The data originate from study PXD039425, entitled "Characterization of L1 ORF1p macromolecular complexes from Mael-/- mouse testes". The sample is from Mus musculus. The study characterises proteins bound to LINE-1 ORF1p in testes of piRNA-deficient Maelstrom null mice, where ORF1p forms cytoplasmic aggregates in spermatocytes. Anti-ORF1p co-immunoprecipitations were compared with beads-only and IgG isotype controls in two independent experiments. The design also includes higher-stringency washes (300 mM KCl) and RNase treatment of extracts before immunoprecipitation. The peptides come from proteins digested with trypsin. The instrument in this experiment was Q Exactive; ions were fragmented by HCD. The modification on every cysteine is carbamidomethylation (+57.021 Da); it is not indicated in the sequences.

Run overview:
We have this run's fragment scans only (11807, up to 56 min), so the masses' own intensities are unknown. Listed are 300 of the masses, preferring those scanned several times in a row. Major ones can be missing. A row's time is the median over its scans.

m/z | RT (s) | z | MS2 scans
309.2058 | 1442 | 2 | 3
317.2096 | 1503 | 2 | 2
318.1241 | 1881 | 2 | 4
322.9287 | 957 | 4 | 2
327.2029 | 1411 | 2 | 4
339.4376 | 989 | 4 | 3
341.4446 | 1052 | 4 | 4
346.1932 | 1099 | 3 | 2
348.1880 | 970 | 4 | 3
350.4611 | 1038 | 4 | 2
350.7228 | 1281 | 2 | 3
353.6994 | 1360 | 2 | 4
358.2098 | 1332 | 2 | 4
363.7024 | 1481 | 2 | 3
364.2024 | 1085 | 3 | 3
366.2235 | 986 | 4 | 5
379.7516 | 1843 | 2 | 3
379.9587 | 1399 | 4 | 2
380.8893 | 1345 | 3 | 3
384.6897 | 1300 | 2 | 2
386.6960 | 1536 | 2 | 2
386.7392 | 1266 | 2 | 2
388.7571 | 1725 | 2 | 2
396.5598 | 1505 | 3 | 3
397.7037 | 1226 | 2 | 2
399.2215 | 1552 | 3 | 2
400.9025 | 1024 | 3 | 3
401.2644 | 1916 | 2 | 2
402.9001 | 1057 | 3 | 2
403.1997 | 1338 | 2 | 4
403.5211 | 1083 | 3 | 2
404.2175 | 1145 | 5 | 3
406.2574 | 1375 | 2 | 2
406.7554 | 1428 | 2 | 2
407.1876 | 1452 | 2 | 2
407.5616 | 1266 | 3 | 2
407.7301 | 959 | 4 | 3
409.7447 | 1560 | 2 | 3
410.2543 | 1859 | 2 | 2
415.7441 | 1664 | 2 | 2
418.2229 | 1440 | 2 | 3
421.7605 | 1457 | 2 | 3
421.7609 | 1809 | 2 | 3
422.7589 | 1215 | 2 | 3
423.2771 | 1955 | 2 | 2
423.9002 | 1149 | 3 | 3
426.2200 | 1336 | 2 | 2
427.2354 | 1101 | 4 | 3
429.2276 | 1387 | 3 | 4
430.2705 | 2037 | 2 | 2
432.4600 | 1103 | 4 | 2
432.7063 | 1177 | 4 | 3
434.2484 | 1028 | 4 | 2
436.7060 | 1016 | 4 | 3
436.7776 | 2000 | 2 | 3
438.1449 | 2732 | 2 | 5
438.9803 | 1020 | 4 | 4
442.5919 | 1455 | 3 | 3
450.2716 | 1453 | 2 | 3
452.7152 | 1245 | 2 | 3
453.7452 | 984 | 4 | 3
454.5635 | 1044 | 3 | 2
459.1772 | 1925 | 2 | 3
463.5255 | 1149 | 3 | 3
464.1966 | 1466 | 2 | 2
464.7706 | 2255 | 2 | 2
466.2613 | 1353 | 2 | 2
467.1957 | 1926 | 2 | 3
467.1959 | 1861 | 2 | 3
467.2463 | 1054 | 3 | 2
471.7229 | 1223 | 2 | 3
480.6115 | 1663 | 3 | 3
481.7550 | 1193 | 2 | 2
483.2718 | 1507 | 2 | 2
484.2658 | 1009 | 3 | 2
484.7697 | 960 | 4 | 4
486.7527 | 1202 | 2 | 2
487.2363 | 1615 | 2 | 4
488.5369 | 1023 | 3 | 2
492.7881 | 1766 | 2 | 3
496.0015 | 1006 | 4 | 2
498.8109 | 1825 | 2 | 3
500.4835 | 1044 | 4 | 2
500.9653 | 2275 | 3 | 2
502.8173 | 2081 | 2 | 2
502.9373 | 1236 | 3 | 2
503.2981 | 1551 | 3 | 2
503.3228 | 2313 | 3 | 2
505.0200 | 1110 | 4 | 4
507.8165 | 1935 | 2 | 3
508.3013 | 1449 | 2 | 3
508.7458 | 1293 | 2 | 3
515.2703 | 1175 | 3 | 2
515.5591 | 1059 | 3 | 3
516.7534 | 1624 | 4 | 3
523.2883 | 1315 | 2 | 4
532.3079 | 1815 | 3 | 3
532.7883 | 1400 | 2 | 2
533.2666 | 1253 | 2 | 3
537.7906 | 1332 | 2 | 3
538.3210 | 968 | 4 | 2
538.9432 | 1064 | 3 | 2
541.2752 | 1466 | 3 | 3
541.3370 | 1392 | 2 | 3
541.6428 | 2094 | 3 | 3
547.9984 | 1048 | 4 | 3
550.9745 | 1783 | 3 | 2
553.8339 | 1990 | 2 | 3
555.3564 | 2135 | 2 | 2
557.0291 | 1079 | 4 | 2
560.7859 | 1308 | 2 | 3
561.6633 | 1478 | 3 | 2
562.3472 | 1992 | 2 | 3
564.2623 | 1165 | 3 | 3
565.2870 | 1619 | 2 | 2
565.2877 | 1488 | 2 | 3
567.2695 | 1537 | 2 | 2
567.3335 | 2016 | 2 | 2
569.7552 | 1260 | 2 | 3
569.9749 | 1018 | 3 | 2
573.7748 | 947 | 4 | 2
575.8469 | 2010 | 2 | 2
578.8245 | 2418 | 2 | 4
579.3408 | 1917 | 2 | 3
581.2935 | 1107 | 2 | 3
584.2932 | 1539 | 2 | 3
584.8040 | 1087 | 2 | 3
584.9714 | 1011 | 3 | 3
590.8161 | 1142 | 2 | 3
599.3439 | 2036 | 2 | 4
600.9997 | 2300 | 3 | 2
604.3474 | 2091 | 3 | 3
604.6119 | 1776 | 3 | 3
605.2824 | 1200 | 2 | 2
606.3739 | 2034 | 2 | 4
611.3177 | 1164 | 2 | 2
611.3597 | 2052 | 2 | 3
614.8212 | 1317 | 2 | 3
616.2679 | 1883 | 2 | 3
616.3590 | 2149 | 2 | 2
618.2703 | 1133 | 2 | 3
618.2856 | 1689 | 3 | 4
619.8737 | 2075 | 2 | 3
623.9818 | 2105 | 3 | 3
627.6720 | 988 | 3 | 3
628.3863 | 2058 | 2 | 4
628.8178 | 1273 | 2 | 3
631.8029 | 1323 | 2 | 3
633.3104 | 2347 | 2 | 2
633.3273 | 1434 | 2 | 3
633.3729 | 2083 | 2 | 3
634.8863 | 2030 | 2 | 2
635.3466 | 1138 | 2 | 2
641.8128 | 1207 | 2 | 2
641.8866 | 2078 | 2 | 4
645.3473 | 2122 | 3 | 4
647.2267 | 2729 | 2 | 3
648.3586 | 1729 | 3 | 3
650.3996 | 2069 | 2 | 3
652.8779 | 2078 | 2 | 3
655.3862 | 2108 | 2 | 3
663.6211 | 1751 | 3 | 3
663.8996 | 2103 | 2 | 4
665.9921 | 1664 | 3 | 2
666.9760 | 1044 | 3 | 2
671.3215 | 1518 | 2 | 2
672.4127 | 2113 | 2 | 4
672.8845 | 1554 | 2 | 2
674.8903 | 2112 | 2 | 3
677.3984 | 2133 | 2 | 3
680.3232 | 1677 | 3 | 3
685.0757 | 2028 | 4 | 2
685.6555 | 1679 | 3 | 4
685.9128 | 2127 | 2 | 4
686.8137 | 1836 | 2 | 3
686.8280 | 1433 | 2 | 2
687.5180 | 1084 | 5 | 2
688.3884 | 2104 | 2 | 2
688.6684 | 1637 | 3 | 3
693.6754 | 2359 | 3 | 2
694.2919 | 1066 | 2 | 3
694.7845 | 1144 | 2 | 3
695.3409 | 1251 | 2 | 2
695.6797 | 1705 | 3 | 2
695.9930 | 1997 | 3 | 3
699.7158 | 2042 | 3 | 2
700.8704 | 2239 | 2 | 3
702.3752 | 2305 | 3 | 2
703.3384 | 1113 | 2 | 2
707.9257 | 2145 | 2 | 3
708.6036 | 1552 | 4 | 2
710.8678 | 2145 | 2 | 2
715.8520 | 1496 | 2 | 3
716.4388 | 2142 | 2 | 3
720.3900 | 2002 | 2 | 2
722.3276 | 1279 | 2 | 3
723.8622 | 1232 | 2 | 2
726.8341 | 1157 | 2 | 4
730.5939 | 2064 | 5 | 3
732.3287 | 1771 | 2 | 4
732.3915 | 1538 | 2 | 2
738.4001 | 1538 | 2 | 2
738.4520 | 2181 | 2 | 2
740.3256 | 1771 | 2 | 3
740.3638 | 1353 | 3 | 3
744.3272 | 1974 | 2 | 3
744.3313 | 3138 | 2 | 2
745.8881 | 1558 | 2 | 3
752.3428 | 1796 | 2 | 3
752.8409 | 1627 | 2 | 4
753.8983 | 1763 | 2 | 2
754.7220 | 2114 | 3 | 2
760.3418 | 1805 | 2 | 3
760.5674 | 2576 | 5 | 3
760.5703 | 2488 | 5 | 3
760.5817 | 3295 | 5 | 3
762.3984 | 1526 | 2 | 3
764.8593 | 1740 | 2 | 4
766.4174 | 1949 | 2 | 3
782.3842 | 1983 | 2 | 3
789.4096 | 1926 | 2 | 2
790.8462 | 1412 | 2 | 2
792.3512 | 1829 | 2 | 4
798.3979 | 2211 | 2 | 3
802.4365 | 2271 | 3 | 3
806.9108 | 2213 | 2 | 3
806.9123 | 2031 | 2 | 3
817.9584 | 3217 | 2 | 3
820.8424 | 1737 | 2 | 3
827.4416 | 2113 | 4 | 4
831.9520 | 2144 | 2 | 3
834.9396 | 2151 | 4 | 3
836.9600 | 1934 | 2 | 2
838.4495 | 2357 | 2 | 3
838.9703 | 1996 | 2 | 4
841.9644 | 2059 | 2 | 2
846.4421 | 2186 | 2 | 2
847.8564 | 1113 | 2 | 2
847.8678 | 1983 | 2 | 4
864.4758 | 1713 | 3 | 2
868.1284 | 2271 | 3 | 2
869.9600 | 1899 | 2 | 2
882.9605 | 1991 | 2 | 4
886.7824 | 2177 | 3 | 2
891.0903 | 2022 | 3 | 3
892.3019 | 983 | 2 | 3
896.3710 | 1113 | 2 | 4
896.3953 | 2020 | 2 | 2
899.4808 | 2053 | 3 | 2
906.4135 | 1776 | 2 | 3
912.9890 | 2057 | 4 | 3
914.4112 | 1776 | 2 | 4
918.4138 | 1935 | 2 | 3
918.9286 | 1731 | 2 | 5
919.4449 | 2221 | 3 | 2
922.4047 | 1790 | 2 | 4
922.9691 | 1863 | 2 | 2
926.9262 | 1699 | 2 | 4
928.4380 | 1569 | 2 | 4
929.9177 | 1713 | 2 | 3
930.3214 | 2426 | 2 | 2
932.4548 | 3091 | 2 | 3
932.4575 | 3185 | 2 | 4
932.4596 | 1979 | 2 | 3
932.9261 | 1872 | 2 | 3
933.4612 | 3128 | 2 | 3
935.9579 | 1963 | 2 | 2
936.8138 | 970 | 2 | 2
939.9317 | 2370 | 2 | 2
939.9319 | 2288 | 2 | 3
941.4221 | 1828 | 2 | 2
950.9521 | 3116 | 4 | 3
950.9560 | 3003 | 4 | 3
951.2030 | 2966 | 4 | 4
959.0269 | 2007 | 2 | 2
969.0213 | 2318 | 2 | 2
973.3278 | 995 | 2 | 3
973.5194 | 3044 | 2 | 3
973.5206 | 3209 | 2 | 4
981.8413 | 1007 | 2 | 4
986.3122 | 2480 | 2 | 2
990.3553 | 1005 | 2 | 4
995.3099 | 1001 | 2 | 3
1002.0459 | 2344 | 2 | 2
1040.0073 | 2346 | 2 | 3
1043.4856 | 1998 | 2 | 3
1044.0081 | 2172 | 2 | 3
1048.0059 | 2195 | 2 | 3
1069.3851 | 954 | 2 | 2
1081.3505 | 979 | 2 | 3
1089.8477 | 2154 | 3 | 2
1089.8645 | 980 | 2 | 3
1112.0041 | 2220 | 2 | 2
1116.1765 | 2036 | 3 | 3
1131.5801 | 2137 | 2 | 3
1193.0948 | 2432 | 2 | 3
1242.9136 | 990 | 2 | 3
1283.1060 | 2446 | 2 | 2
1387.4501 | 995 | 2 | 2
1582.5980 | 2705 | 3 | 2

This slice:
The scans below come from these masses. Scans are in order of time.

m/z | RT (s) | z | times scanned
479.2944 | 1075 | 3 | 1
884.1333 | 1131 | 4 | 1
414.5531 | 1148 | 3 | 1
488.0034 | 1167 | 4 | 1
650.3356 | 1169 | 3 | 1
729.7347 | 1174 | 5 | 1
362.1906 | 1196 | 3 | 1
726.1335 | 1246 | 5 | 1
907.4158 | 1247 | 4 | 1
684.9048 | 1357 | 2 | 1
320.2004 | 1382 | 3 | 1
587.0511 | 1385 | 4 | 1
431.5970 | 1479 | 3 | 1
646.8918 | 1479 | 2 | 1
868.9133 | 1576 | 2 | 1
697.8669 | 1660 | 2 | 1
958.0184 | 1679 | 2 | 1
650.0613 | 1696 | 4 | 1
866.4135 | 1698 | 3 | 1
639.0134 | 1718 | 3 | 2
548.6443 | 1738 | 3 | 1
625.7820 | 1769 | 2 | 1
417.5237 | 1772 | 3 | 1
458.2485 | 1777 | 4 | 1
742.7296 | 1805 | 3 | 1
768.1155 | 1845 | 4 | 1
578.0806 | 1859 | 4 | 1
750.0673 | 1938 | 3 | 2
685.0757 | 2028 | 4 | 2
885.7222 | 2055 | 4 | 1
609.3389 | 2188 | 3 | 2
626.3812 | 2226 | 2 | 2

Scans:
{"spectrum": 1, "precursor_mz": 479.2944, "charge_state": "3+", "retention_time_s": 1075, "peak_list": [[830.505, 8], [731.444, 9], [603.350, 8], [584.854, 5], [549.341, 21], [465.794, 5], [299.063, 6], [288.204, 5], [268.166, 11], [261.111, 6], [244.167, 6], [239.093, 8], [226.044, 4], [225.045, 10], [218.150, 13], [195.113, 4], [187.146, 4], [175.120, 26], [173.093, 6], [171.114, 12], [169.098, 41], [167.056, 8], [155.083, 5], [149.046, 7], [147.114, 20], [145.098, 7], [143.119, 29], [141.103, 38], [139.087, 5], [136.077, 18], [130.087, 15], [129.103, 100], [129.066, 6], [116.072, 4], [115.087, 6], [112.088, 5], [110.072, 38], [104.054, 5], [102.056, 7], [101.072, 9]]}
Possible sequences:
#1 VAPAPAVVKKQEAK [99%]
Identified fragments: 147.114 = y1; 218.150 = y2; 603.350 = y5; 731.444 = y6; 830.505 = y7; 549.341 = y10^2; 584.854 = y11^2; 171.114 = b2; 268.166 = b3; 129.103 = y1-H2O; 130.087 = y1-NH3; 143.119 = a2; 101.072 = Imm-Q; 102.056 = Imm-E

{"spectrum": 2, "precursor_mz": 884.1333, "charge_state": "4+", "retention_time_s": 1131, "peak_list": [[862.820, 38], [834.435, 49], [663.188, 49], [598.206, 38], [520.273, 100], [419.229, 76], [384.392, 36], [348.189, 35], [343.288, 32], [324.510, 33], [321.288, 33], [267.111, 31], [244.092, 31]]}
Possible sequences:
#1 SSSSGSHQDSATSEGDRSVCSQSSSNSSQVTAGSGK [60%]
Identified fragments: 348.189 = y4; 419.229 = y5; 520.273 = y6; 834.435 = y9; 244.092 = b3-H2O

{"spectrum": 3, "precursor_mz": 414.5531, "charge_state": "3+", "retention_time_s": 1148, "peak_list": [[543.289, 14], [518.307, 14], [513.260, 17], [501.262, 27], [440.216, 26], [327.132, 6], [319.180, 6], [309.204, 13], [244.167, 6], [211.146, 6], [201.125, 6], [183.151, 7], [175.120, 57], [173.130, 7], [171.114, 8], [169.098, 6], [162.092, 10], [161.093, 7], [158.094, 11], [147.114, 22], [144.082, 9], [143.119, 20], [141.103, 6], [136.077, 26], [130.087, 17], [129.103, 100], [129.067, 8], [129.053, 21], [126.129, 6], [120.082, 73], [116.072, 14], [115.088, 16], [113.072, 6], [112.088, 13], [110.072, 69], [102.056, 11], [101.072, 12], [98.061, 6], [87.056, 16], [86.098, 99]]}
Possible sequences: unassigned

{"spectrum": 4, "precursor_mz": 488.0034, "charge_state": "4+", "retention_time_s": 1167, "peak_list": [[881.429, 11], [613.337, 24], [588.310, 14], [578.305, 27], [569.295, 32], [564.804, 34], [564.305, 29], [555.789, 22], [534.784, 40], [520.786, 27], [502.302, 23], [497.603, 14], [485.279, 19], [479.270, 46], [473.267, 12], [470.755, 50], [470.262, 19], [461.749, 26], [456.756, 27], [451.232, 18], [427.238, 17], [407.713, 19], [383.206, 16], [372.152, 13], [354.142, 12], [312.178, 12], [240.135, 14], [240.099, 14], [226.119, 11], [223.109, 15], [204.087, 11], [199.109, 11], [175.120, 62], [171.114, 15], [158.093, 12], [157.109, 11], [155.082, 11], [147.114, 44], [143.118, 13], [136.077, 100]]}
Possible sequences:
#1 RTPGRPTSSQSYEQNIK [90%]
Identified fragments: 147.114 = y1; 502.302 = y4; 427.238 = b8^2; 470.755 = b9^2; 534.784 = b10^2; 578.305 = b11^2; 485.279 = y4-NH3; 613.337 = y5-H2O; 461.749 = b9-H2O^2; 569.295 = b11-H2O^2; 155.082 = int(PG); 171.114 = int(TP-CO); 199.109 = int(TP); 354.142 = int(EQN-H2O); 372.152 = int(EQN); 136.077 = Imm-Y

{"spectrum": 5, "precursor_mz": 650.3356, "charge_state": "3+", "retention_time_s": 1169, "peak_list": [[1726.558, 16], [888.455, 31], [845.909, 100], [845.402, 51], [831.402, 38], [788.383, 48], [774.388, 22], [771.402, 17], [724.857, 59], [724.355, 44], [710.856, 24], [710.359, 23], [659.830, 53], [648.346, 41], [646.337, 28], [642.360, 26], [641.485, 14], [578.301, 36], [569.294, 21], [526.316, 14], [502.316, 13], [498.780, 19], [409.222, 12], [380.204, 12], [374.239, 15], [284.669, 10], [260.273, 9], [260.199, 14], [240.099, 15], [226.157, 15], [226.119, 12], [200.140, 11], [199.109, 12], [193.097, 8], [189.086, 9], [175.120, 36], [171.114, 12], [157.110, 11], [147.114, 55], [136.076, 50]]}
Possible sequences:
#1 RTPGRPTSSQSYEQNIK [90%]
Identified fragments: 147.114 = y1; 260.199 = y2; 374.239 = y3; 284.669 = b5^2; 578.301 = b11^2; 659.830 = b12^2; 724.355 = b13^2; 788.383 = b14^2; 845.402 = b15^2; 648.346 = b6-NH3; 569.294 = b11-H2O^2; 171.114 = int(TP-CO); 199.109 = int(TP); 136.076 = Imm-Y; 724.857 = b13^2 iso1; 845.909 = b15^2 iso1

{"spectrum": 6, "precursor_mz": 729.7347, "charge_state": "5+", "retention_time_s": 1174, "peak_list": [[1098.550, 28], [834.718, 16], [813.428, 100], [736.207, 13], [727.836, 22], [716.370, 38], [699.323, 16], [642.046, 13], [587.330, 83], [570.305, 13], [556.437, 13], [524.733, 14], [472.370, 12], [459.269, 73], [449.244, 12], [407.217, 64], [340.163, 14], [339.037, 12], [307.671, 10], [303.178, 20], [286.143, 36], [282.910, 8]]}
Possible sequences:
#1 SPTPQNQDGDTM(+15.99)VEKGSDHSSDKSPSTPEQGVQR selected as M+2 [50%]
Identified fragments: 303.178 = y2; 459.269 = y4; 587.330 = y5; 716.370 = y6; 813.428 = y7; 407.217 = y7^2; 1098.550 = y10; 834.718 = y23^3; 286.143 = b3; 570.305 = y5-NH3; 340.163 = int(PQN)

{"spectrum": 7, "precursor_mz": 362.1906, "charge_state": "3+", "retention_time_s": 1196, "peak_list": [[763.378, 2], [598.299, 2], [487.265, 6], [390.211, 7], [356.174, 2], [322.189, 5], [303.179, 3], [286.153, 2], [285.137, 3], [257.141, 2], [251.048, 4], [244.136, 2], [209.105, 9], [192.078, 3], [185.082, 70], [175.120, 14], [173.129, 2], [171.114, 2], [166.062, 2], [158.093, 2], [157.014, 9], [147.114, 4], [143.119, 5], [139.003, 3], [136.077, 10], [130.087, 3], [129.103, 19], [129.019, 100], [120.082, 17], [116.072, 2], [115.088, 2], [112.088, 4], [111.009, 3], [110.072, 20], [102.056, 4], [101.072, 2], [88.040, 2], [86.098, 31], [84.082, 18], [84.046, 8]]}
Possible sequences:
#1 LAHFEPSQR [99%]
Identified fragments: 175.120 = y1; 303.179 = y2; 390.211 = y3; 487.265 = y4; 244.136 = y4^2; 763.378 = y6; 322.189 = b3; 598.299 = b5; 158.093 = y1-NH3; 286.153 = y2-NH3; 356.174 = int(AHF); 84.046 = Imm-E-H2O; 86.098 = Imm-L/I; 101.072 = Imm-Q; 102.056 = Imm-E; 110.072 = Imm-H; 112.088 = Imm-R-NH3; 120.082 = Imm-F

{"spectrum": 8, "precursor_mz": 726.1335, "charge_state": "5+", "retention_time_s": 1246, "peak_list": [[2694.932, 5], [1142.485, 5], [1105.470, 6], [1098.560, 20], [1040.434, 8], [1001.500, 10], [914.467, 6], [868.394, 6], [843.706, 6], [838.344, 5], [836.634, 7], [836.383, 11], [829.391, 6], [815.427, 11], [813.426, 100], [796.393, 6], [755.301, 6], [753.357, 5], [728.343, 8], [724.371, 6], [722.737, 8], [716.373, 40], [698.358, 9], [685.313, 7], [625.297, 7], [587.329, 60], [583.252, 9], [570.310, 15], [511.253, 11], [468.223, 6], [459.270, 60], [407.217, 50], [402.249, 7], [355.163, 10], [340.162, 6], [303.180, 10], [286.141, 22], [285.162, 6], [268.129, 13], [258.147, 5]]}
Possible sequences:
#1 SPTPQNQDGDTMVEKGSDHSSDKSPSTPEQGVQR [90%]
Identified fragments: 303.180 = y2; 402.249 = y3; 459.270 = y4; 587.329 = y5; 716.373 = y6; 813.426 = y7; 407.217 = y7^2; 914.467 = y8; 1001.500 = y9; 1098.560 = y10; 829.391 = y23^3; 286.141 = b3; 511.253 = b5; 625.297 = b6; 753.357 = b7; 1040.434 = b10; 843.706 = b24^3; 698.358 = y6-H2O; 796.393 = y7-NH3; 268.129 = b3-H2O; 258.147 = a3; 722.737 = parent-NH3^5; 340.162 = int(PQN); 355.163 = int(PEQ); 468.223 = int(PQNQ); 583.252 = int(PQNQD)

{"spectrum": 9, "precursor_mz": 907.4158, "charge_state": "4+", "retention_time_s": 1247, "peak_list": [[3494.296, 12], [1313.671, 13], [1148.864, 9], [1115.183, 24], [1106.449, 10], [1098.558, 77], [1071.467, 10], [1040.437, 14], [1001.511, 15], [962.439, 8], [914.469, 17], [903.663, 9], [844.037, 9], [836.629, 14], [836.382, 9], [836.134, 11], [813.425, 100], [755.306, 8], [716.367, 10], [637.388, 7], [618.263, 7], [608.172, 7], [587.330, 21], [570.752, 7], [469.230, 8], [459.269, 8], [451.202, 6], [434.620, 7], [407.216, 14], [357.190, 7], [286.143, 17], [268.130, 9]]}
Same neutral mass as scan 8, at another charge and at about the same time. Recurring here: scan 8's y4, y5, y6, y7, y7^2, y8, y9 and y10.
Possible sequences:
#1 SPTPQNQDGDTMVEKGSDHSSDKSPSTPEQGVQR [90%]
Identified fragments: 459.269 = y4; 587.330 = y5; 716.367 = y6; 813.425 = y7; 407.216 = y7^2; 914.469 = y8; 1001.511 = y9; 1098.558 = y10; 1313.671 = y12; 836.134 = y31^4; 286.143 = b3; 1040.437 = b10; 962.439 = y18-H2O^2; 268.130 = b3-H2O; 836.382 = y31^4 iso1; 836.629 = y31^4 iso2

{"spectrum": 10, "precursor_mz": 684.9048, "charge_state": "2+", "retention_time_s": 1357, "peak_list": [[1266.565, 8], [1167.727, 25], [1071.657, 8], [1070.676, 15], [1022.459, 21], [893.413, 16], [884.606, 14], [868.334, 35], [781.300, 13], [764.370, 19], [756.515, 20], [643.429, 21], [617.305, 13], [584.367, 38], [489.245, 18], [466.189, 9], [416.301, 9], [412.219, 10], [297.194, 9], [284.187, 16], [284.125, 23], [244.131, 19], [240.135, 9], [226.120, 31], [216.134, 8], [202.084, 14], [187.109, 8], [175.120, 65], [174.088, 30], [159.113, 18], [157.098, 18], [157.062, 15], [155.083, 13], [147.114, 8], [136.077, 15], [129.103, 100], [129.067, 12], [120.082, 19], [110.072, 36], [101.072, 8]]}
Possible sequences:
#1 NSPGEKINLLKR [99%]
Identified fragments: 175.120 = y1; 416.301 = y3; 643.429 = y5; 756.515 = y6; 884.606 = y7; 1070.676 = y9; 1167.727 = y10; 584.367 = y10^2; 202.084 = b2; 174.088 = a2; 284.125 = int(PGE); 412.219 = int(PGEK)

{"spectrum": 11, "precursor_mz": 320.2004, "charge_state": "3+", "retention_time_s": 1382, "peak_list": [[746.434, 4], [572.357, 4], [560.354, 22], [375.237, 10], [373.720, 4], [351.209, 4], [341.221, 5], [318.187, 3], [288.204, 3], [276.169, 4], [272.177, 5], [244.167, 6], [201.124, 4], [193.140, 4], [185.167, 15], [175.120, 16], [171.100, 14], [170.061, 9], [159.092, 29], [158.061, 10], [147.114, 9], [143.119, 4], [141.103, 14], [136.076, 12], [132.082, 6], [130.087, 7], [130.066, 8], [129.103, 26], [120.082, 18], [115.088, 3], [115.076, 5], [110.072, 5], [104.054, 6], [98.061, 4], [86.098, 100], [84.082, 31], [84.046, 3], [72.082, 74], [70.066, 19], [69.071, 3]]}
Possible sequences:
#1 VIWGKVTR [99%]
Identified fragments: 175.120 = y1; 276.169 = y2; 375.237 = y3; 560.354 = y5; 746.434 = y6; 373.720 = y6^2; 185.167 = a2; 201.124 = int(VT); 72.082 = Imm-V; 84.082 = Imm-K-NH3; 86.098 = Imm-L/I; 159.092 = Imm-W

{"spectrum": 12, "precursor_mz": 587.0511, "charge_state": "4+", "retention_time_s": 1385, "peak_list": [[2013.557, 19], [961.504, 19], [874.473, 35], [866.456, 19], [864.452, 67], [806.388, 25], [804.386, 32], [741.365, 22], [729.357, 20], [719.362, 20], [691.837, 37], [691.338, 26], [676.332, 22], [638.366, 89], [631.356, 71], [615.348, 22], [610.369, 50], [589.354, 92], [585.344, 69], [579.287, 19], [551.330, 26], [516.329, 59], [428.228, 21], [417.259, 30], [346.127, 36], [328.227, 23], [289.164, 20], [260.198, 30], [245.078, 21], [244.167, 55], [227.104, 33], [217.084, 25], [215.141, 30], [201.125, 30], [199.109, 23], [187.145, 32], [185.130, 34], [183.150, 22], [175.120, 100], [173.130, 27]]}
Possible sequences:
#1 SPSRPLPEVTDEYKN(+0.98)DVKNR [98%]
Identified fragments: 175.120 = y1; 289.164 = y2; 417.259 = y3; 516.329 = y4; 631.356 = y5; 874.473 = y7; 691.837 = y11^2; 741.365 = y12^2; 428.228 = b4; 638.366 = b6; 729.357 = y6-NH3; 610.369 = a6; 346.127 = int(TDE); 551.330 = int(PSRPL)

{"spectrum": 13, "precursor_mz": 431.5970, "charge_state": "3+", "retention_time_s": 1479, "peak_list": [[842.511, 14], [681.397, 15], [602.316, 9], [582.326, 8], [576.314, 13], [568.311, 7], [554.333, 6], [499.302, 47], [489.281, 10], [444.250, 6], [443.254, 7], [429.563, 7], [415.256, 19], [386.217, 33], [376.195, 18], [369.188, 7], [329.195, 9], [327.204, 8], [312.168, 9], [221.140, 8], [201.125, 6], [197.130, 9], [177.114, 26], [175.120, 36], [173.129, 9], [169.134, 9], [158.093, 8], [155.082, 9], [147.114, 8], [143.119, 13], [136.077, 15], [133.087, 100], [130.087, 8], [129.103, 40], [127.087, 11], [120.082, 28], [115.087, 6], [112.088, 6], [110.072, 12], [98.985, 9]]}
Possible sequences:
#1 VPKENILLGPGR [50%]
#2 VPKENIILGPGR [50%]
These differ only by I and L, which have the same mass.
Identified fragments for the first candidate: 175.120 = y1; 329.195 = y3; 386.217 = y4; 499.302 = y5; 197.130 = b2; 568.311 = b5; 681.397 = b6; 158.093 = y1-NH3; 312.168 = y3-NH3; 369.188 = y4-NH3; 169.134 = a2; 582.326 = int(PKENI); 112.088 = Imm-R-NH3

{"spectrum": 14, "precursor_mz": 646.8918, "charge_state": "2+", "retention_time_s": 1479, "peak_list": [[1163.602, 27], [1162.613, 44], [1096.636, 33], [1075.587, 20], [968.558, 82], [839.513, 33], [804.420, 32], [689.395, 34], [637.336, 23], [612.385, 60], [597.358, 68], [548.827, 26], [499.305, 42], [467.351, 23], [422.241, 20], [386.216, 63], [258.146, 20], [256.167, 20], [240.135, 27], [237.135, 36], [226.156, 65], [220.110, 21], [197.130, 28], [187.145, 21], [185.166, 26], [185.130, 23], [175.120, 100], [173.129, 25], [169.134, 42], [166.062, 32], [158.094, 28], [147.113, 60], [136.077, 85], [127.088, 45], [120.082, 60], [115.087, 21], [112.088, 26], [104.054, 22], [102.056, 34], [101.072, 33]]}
Possible sequences:
#1 VPKENILLGPGR [50%]
#2 VPKENIILGPGR [50%]
These differ only by I and L, which have the same mass.
Identified fragments for the first candidate: 175.120 = y1; 386.216 = y4; 499.305 = y5; 612.385 = y6; 839.513 = y8; 968.558 = y9; 548.827 = y10^2; 597.358 = y11^2; 197.130 = b2; 158.094 = y1-NH3; 169.134 = a2; 102.056 = Imm-E; 112.088 = Imm-R-NH3
Probable co-eluting peptide: KSGTIDLSISNR, charge 2, m/z 645.86; its peaks: 689.395 = y6; 804.420 = y7; 1075.587 = y10; 1162.613 = y11

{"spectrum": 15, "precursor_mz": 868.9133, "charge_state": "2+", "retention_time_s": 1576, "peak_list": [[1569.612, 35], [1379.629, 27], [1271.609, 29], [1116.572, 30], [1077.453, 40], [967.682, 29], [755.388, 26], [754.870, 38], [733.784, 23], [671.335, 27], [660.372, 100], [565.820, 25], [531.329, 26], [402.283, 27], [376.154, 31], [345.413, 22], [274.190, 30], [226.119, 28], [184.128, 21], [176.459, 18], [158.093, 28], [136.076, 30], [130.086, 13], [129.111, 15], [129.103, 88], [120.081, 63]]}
Possible sequences:
#1 (+42.01)-ADFEDRVSDEEKVR [90%]
Identified fragments: 274.190 = y2; 402.283 = y3; 531.329 = y4; 660.372 = y5; 754.870 = y12^2; 376.154 = b3; 1077.453 = b9; 158.093 = y1-NH3; 120.081 = Imm-F

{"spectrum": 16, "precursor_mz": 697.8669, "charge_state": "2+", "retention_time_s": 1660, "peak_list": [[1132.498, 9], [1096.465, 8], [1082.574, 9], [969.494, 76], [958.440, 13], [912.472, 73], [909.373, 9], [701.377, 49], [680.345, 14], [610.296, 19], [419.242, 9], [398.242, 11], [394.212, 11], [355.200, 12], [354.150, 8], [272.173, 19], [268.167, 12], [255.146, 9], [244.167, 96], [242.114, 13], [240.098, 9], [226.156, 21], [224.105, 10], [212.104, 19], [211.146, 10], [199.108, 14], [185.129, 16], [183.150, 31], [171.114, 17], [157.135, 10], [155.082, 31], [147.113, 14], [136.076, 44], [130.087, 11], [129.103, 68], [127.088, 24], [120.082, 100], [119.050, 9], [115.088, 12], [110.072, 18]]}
Possible sequences:
#1 ASGPLGPNPANFPR [90%]
Identified fragments: 272.173 = y2; 419.242 = y3; 701.377 = y6; 912.472 = y8; 969.494 = y9; 1082.574 = y10; 255.146 = y2-NH3; 224.105 = int(SGP-H2O); 242.114 = int(SGP); 268.167 = int(GPL); 355.200 = int(SGPL); 120.082 = Imm-F

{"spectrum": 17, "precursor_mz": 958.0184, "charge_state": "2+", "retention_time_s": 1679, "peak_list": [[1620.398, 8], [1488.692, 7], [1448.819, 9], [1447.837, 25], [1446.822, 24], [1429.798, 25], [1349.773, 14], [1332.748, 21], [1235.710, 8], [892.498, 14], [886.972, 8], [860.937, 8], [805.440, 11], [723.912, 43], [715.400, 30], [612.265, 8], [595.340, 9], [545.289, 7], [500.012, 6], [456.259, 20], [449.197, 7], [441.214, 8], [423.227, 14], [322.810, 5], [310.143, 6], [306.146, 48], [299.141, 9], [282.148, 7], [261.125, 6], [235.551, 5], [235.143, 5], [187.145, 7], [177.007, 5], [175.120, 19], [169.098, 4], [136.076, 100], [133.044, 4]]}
Possible sequences:
#1 AAYYPPSQIAQLRPSPR [90%]
Identified fragments: 175.120 = y1; 456.259 = y4; 1349.773 = y12; 1446.822 = y13; 723.912 = y13^2; 805.440 = y14^2; 886.972 = y15^2; 306.146 = b3; 595.340 = y5-NH3; 1235.710 = y11-NH3; 1332.748 = y12-NH3; 1429.798 = y13-NH3; 715.400 = y13-NH3^2; 261.125 = int(YP); 282.148 = int(PPS); 136.076 = Imm-Y; 1447.837 = y13 iso1

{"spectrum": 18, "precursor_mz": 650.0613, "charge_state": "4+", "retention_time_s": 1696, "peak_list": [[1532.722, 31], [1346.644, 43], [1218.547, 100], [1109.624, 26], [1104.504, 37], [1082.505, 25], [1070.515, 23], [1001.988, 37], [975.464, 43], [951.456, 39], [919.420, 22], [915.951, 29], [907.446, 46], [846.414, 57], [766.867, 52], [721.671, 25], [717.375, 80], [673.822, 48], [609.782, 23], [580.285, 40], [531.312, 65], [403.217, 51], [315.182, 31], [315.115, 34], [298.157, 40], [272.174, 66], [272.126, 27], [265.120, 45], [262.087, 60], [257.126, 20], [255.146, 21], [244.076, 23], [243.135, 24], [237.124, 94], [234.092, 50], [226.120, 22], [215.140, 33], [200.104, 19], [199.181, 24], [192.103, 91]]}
Possible sequences:
#1 GIYTCTAQGIWKNEEEGEKMPR [99%]
Identified fragments: 272.174 = y2; 403.217 = y3; 531.312 = y4; 717.375 = y6; 846.414 = y7; 975.464 = y8; 1104.504 = y9; 1218.547 = y10; 609.782 = y10^2; 1346.644 = y11; 673.822 = y11^2; 1532.722 = y12; 766.867 = y12^2; 915.951 = y15^2; 951.456 = y16^2; 1001.988 = y17^2; 721.671 = y18^3; 255.146 = y2-NH3; 907.446 = y15-NH3^2; 200.104 = int(AQ); 234.092 = int(TC-CO); 237.124 = int(YT-CO); 244.076 = int(TC-H2O); 257.126 = int(AQG); 262.087 = int(TC); 265.120 = int(YT); 315.182 = int(WK)

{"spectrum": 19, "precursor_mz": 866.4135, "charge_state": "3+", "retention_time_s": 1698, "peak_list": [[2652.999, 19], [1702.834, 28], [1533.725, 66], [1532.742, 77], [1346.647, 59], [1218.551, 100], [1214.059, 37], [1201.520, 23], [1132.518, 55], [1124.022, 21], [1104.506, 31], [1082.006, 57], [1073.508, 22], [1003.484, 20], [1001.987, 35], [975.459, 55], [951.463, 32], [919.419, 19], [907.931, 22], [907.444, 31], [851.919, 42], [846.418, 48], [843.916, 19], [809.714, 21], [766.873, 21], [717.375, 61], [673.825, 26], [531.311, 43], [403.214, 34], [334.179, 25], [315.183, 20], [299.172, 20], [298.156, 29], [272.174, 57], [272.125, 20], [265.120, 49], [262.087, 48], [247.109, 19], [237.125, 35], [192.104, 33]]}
Same neutral mass as scan 18, at another charge and at about the same time. Recurring here: that scan's y9, y10, y11, y11^2, y12, y12^2, y16^2 and y17^2.
Possible sequences:
#1 GIYTCTAQGIWKNEEEGEKMPR [99%]
Identified fragments: 272.174 = y2; 403.214 = y3; 531.311 = y4; 717.375 = y6; 846.418 = y7; 975.459 = y8; 1104.506 = y9; 1218.551 = y10; 1346.647 = y11; 673.825 = y11^2; 1532.742 = y12; 766.873 = y12^2; 1702.834 = y14; 851.919 = y14^2; 951.463 = y16^2; 1001.987 = y17^2; 1082.006 = y18^2; 1132.518 = y19^2; 1214.059 = y20^2; 809.714 = y20^3; 334.179 = b3; 1201.520 = y10-NH3; 907.444 = y15-NH3^2; 1073.508 = y18-NH3^2; 1124.022 = y19-NH3^2; 237.125 = int(YT-CO); 247.109 = int(YT-H2O); 262.087 = int(TC); 265.120 = int(YT); 299.172 = int(QGI); 315.183 = int(WK)

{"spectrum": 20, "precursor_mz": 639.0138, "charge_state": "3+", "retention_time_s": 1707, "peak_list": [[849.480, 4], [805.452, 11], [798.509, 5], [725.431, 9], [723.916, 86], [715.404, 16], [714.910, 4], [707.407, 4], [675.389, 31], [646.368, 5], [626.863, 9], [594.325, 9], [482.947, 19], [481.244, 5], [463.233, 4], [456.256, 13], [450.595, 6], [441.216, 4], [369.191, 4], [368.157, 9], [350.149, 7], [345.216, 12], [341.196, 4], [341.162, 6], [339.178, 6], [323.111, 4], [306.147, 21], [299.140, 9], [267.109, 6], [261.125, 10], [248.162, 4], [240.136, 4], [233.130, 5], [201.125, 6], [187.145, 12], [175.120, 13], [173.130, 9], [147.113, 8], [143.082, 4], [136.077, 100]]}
The same neutral mass as scan 17, in a different charge state and at about the same time. The peaks in common include that scan's b3, y1, y4, y13^2 and y14^2.
Possible sequences:
#1 AAYYPPSQIAQLRPSPR [99%]
Identified fragments: 175.120 = y1; 456.256 = y4; 626.863 = y11^2; 675.389 = y12^2; 723.916 = y13^2; 805.452 = y14^2; 143.082 = b2; 306.147 = b3; 341.196 = y3-H2O; 714.910 = y13-H2O^2; 715.404 = y13-NH3^2; 233.130 = int(YP-CO); 261.125 = int(YP); 594.325 = int(PPSQIA); 136.077 = Imm-Y

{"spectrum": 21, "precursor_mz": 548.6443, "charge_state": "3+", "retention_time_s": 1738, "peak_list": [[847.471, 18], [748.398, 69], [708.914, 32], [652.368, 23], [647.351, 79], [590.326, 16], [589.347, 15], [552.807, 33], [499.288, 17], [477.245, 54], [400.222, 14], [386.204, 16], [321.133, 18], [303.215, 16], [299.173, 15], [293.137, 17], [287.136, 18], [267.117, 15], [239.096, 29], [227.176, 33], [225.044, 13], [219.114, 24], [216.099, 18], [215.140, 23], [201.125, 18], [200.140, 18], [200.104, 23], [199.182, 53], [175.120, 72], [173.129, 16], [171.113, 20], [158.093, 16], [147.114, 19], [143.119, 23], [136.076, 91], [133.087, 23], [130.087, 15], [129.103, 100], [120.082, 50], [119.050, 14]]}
Possible sequences:
#1 ISQAVVAQVTGISQSR [99%]
Identified fragments: 175.120 = y1; 477.245 = y4; 590.326 = y5; 647.351 = y6; 748.398 = y7; 847.471 = y8; 201.125 = b2; 400.222 = b4; 499.288 = b5; 158.093 = y1-NH3; 652.368 = b7-NH3; 173.129 = a2; 287.136 = int(SQA); 299.173 = int(QAV); 386.204 = int(SQAV)

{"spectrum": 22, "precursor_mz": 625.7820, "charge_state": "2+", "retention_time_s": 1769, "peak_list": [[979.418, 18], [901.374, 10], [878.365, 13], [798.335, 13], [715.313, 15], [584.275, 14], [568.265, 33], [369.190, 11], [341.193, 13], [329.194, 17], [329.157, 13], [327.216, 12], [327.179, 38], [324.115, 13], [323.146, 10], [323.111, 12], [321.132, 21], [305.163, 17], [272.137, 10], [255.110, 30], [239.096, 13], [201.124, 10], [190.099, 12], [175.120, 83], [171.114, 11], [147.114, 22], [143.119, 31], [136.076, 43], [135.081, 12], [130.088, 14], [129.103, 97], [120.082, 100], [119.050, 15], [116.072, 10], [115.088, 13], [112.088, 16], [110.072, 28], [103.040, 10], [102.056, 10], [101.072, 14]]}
Possible sequences:
#1 DRTYMMMFR [99%]
Identified fragments: 175.120 = y1; 584.275 = y4; 715.313 = y5; 878.365 = y6; 979.418 = y7; 568.265 = y8^2; 272.137 = b2; 798.335 = b6; 305.163 = y2-NH3; 255.110 = b2-NH3; 112.088 = Imm-R-NH3; 120.082 = Imm-F; 136.076 = Imm-Y

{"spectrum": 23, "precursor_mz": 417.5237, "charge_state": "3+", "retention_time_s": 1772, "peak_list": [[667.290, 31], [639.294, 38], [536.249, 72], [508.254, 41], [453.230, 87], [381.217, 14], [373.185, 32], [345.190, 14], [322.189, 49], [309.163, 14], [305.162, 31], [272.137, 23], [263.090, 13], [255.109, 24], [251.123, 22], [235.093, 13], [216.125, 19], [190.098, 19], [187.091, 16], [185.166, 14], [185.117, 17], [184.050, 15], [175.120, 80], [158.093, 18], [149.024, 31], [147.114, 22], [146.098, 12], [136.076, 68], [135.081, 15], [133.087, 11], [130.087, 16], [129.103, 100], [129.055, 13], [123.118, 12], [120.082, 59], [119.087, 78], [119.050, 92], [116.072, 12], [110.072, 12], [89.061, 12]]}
Possible sequences:
#1 DRTYMMMFR [99%]
Identified fragments: 175.120 = y1; 322.189 = y2; 453.230 = y3; 272.137 = b2; 373.185 = b3; 536.249 = b4; 667.290 = b5; 158.093 = y1-NH3; 305.162 = y2-NH3; 255.109 = b2-NH3; 345.190 = a3; 508.254 = a4; 639.294 = a5; 235.093 = int(MM-CO); 263.090 = int(MM); 120.082 = Imm-F; 136.076 = Imm-Y

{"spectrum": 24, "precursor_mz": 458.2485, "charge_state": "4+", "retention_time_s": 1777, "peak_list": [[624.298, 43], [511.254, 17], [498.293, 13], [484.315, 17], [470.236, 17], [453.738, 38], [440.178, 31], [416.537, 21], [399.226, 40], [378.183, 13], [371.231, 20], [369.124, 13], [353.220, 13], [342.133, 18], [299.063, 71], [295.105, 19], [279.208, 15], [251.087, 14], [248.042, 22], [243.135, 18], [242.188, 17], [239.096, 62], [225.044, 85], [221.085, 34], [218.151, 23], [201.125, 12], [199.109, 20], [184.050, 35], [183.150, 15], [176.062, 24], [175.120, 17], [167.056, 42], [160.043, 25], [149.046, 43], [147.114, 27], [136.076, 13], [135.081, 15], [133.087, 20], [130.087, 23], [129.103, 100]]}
Possible sequences:
#1 IKLEVPEDLRQMCAK [98%]
Identified fragments: 147.114 = y1; 218.151 = y2; 378.183 = y3; 453.738 = y7^2; 511.254 = y8^2; 624.298 = y10^2; 416.537 = y10^3; 242.188 = b2; 484.315 = b4; 129.103 = y1-H2O; 130.087 = y1-NH3; 201.125 = y2-NH3; 342.133 = int(PED); 353.220 = int(KLE-H2O); 371.231 = int(KLE)

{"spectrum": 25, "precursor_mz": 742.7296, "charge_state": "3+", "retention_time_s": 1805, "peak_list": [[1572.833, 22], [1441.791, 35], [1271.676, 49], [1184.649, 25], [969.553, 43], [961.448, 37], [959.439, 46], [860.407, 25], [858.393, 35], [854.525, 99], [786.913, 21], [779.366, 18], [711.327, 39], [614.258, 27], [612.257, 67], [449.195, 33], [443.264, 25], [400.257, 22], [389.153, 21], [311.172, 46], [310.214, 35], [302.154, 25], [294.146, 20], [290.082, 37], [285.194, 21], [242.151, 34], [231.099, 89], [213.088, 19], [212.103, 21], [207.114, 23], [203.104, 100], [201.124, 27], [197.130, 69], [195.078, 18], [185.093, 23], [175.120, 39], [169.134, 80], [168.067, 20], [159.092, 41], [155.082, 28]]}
Possible sequences: none found

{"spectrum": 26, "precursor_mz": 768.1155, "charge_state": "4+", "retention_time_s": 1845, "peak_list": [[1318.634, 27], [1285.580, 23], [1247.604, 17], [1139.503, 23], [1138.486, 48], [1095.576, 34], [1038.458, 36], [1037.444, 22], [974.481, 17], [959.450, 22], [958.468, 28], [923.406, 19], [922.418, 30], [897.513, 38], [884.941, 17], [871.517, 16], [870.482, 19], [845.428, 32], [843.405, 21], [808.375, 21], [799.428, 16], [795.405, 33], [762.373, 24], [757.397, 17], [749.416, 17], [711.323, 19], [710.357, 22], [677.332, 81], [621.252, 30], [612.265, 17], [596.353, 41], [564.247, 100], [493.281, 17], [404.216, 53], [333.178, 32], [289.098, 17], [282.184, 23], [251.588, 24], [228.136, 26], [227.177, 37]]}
Possible sequences:
#1 QVKEENPTVRPEDYVFTDNMICAGEK [90%]
Identified fragments: 333.178 = y3; 404.216 = y4; 564.247 = y5; 677.332 = y6; 808.375 = y7; 922.418 = y8; 1037.444 = y9; 1138.486 = y10; 228.136 = b2; 710.357 = b6-H2O; 289.098 = int(CAG)

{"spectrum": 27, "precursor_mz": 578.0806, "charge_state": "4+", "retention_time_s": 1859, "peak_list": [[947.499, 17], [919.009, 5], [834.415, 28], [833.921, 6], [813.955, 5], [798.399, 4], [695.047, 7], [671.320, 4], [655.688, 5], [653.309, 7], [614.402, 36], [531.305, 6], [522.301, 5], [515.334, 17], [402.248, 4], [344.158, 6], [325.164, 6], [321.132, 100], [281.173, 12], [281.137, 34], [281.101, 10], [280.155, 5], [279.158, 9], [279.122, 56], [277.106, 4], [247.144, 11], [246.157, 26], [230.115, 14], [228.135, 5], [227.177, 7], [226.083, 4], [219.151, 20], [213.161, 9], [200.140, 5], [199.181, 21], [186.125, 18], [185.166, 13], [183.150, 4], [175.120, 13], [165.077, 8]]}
Possible sequences:
#1 ILTQNIQVIQDTMRRPNLR [90%]
Identified fragments: 175.120 = y1; 402.248 = y3; 522.301 = y8^2; 813.955 = y13^2; 695.047 = y17^3; 227.177 = b2; 919.009 = y15-NH3^2; 199.181 = a2

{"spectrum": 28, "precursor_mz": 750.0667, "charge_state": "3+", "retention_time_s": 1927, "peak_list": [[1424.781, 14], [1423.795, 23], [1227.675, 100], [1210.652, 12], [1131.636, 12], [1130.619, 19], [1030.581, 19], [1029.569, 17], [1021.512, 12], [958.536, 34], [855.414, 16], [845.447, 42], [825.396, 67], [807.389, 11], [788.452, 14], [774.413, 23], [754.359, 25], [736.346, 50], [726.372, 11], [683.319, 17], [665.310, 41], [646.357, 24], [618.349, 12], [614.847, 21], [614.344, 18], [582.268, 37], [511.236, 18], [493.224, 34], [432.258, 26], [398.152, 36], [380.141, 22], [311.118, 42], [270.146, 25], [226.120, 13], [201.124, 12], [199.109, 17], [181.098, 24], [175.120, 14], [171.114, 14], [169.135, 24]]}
Possible sequences:
#1 (+42.01)-MHSLATAAPVPTALAQVDREK [99%]
Identified fragments: 432.258 = y3; 646.357 = y5; 774.413 = y6; 845.447 = y7; 958.536 = y8; 1029.569 = y9; 1130.619 = y10; 1227.675 = y11; 614.344 = y11^2; 1423.795 = y13; 311.118 = b2; 398.152 = b3; 511.236 = b4; 582.268 = b5; 683.319 = b6; 754.359 = b7; 825.396 = b8; 1021.512 = b10; 1210.652 = y11-NH3; 380.141 = b3-H2O; 493.224 = b4-H2O; 665.310 = b6-H2O; 736.346 = b7-H2O; 807.389 = b8-H2O; 171.114 = int(PT-CO); 181.098 = int(PT-H2O); 199.109 = int(PT); 201.124 = int(SL); 270.146 = int(PTA); 614.847 = y11^2 iso1

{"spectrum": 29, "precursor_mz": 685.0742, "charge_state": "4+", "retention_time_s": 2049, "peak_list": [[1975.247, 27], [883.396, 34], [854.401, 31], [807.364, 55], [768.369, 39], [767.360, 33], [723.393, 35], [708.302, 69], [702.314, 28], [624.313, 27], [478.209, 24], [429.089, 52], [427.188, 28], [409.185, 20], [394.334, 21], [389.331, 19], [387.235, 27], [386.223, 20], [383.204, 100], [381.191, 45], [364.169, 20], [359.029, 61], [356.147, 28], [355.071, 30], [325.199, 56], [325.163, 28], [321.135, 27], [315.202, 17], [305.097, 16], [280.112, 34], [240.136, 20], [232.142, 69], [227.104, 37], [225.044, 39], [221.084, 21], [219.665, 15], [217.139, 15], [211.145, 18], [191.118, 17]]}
Possible sequences:
#1 SKGFGFVCFSSPEEATKAVTEMN(+0.98)GR [90%]
Identified fragments: 232.142 = y2; 478.209 = y4; 708.302 = y6; 807.364 = y7; 767.360 = y14^2; 854.401 = y16^2; 624.313 = b6; 723.393 = b7; 883.396 = b8; 356.147 = int(PEE); 409.185 = int(GFGF)

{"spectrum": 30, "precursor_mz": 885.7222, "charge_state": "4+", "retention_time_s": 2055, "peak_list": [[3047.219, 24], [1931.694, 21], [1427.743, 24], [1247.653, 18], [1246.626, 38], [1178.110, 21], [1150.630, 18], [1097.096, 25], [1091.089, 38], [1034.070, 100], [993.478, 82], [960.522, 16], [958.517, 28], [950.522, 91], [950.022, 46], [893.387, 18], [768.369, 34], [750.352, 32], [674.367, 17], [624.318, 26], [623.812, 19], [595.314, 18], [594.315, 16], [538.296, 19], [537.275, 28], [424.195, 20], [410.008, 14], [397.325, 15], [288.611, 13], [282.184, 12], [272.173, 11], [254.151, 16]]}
Possible sequences:
#1 SAAGHLGSSPAGPVGINPAPFARPTGTLGLNPASFPR [90%]
Identified fragments: 272.173 = y2; 674.367 = y6; 958.517 = y9; 950.022 = y18^2; 1034.070 = y20^2; 1091.089 = y21^2; 424.195 = b5; 537.275 = b6; 768.369 = b9; 993.478 = b12; 1246.626 = b15; 623.812 = b15^2; 750.352 = b9-H2O; 254.151 = int(GPV); 624.318 = b15^2 iso1; 950.522 = y18^2 iso1

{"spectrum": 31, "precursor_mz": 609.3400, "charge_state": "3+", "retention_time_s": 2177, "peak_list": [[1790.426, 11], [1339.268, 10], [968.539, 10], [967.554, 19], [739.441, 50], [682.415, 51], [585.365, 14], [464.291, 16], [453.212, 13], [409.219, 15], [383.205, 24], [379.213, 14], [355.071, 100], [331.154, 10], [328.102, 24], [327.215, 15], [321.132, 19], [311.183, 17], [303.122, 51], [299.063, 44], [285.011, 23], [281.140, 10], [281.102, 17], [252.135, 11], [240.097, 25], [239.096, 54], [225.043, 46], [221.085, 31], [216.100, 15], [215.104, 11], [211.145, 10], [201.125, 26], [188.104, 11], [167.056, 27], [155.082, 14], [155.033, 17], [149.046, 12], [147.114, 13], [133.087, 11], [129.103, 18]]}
Possible sequences:
#1 NTSGLSSLVDLGPPLVEK [90%]
Identified fragments: 147.114 = y1; 585.365 = y5; 682.415 = y6; 739.441 = y7; 967.554 = y9; 216.100 = b2; 129.103 = y1-H2O; 188.104 = a2

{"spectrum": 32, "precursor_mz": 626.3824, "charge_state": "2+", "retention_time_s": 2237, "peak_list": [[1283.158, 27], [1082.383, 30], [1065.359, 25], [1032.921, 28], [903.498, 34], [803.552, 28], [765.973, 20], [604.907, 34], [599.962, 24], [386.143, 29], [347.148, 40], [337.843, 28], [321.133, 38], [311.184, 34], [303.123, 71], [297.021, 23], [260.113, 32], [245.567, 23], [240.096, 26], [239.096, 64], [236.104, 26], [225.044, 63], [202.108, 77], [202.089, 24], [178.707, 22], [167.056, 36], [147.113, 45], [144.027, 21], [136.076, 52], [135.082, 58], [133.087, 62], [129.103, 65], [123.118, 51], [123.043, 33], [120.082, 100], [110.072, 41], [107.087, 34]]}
Possible sequences: unknown

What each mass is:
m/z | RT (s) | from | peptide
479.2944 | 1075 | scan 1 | VAPAPAVVKKQEAK
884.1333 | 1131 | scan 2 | SSSSGSHQDSATSEGDRSVCSQSSSNSSQVTAGSGK (uncertain)
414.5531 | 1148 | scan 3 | no label
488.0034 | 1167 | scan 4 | RTPGRPTSSQSYEQNIK
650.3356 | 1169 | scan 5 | RTPGRPTSSQSYEQNIK
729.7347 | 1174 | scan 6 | SPTPQNQDGDTM(+15.99)VEKGSDHSSDKSPSTPEQGVQR selected as M+2 (only a guess)
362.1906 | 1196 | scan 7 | LAHFEPSQR
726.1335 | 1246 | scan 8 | SPTPQNQDGDTMVEKGSDHSSDKSPSTPEQGVQR
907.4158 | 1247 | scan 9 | SPTPQNQDGDTMVEKGSDHSSDKSPSTPEQGVQR
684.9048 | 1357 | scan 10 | NSPGEKINLLKR
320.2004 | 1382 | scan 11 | VIWGKVTR
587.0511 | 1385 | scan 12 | SPSRPLPEVTDEYKN(+0.98)DVKNR
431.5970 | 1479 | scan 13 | VPKENILLGPGR (I or L uncertain)
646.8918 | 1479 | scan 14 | VPKENILLGPGR (I or L uncertain)
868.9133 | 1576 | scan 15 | (+42.01)-ADFEDRVSDEEKVR
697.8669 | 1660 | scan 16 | ASGPLGPNPANFPR
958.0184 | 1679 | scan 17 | AAYYPPSQIAQLRPSPR
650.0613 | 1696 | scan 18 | GIYTCTAQGIWKNEEEGEKMPR
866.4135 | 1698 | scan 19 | GIYTCTAQGIWKNEEEGEKMPR
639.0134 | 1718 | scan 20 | AAYYPPSQIAQLRPSPR
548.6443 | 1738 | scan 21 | ISQAVVAQVTGISQSR
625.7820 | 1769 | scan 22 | DRTYMMMFR
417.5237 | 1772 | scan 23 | DRTYMMMFR
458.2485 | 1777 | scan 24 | IKLEVPEDLRQMCAK
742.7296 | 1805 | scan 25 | no label
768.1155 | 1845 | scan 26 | QVKEENPTVRPEDYVFTDNMICAGEK
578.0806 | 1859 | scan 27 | ILTQNIQVIQDTMRRPNLR
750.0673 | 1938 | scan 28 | (+42.01)-MHSLATAAPVPTALAQVDREK
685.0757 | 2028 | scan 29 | SKGFGFVCFSSPEEATKAVTEMN(+0.98)GR
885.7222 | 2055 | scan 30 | SAAGHLGSSPAGPVGINPAPFARPTGTLGLNPASFPR
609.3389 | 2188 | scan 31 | NTSGLSSLVDLGPPLVEK
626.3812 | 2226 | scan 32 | no label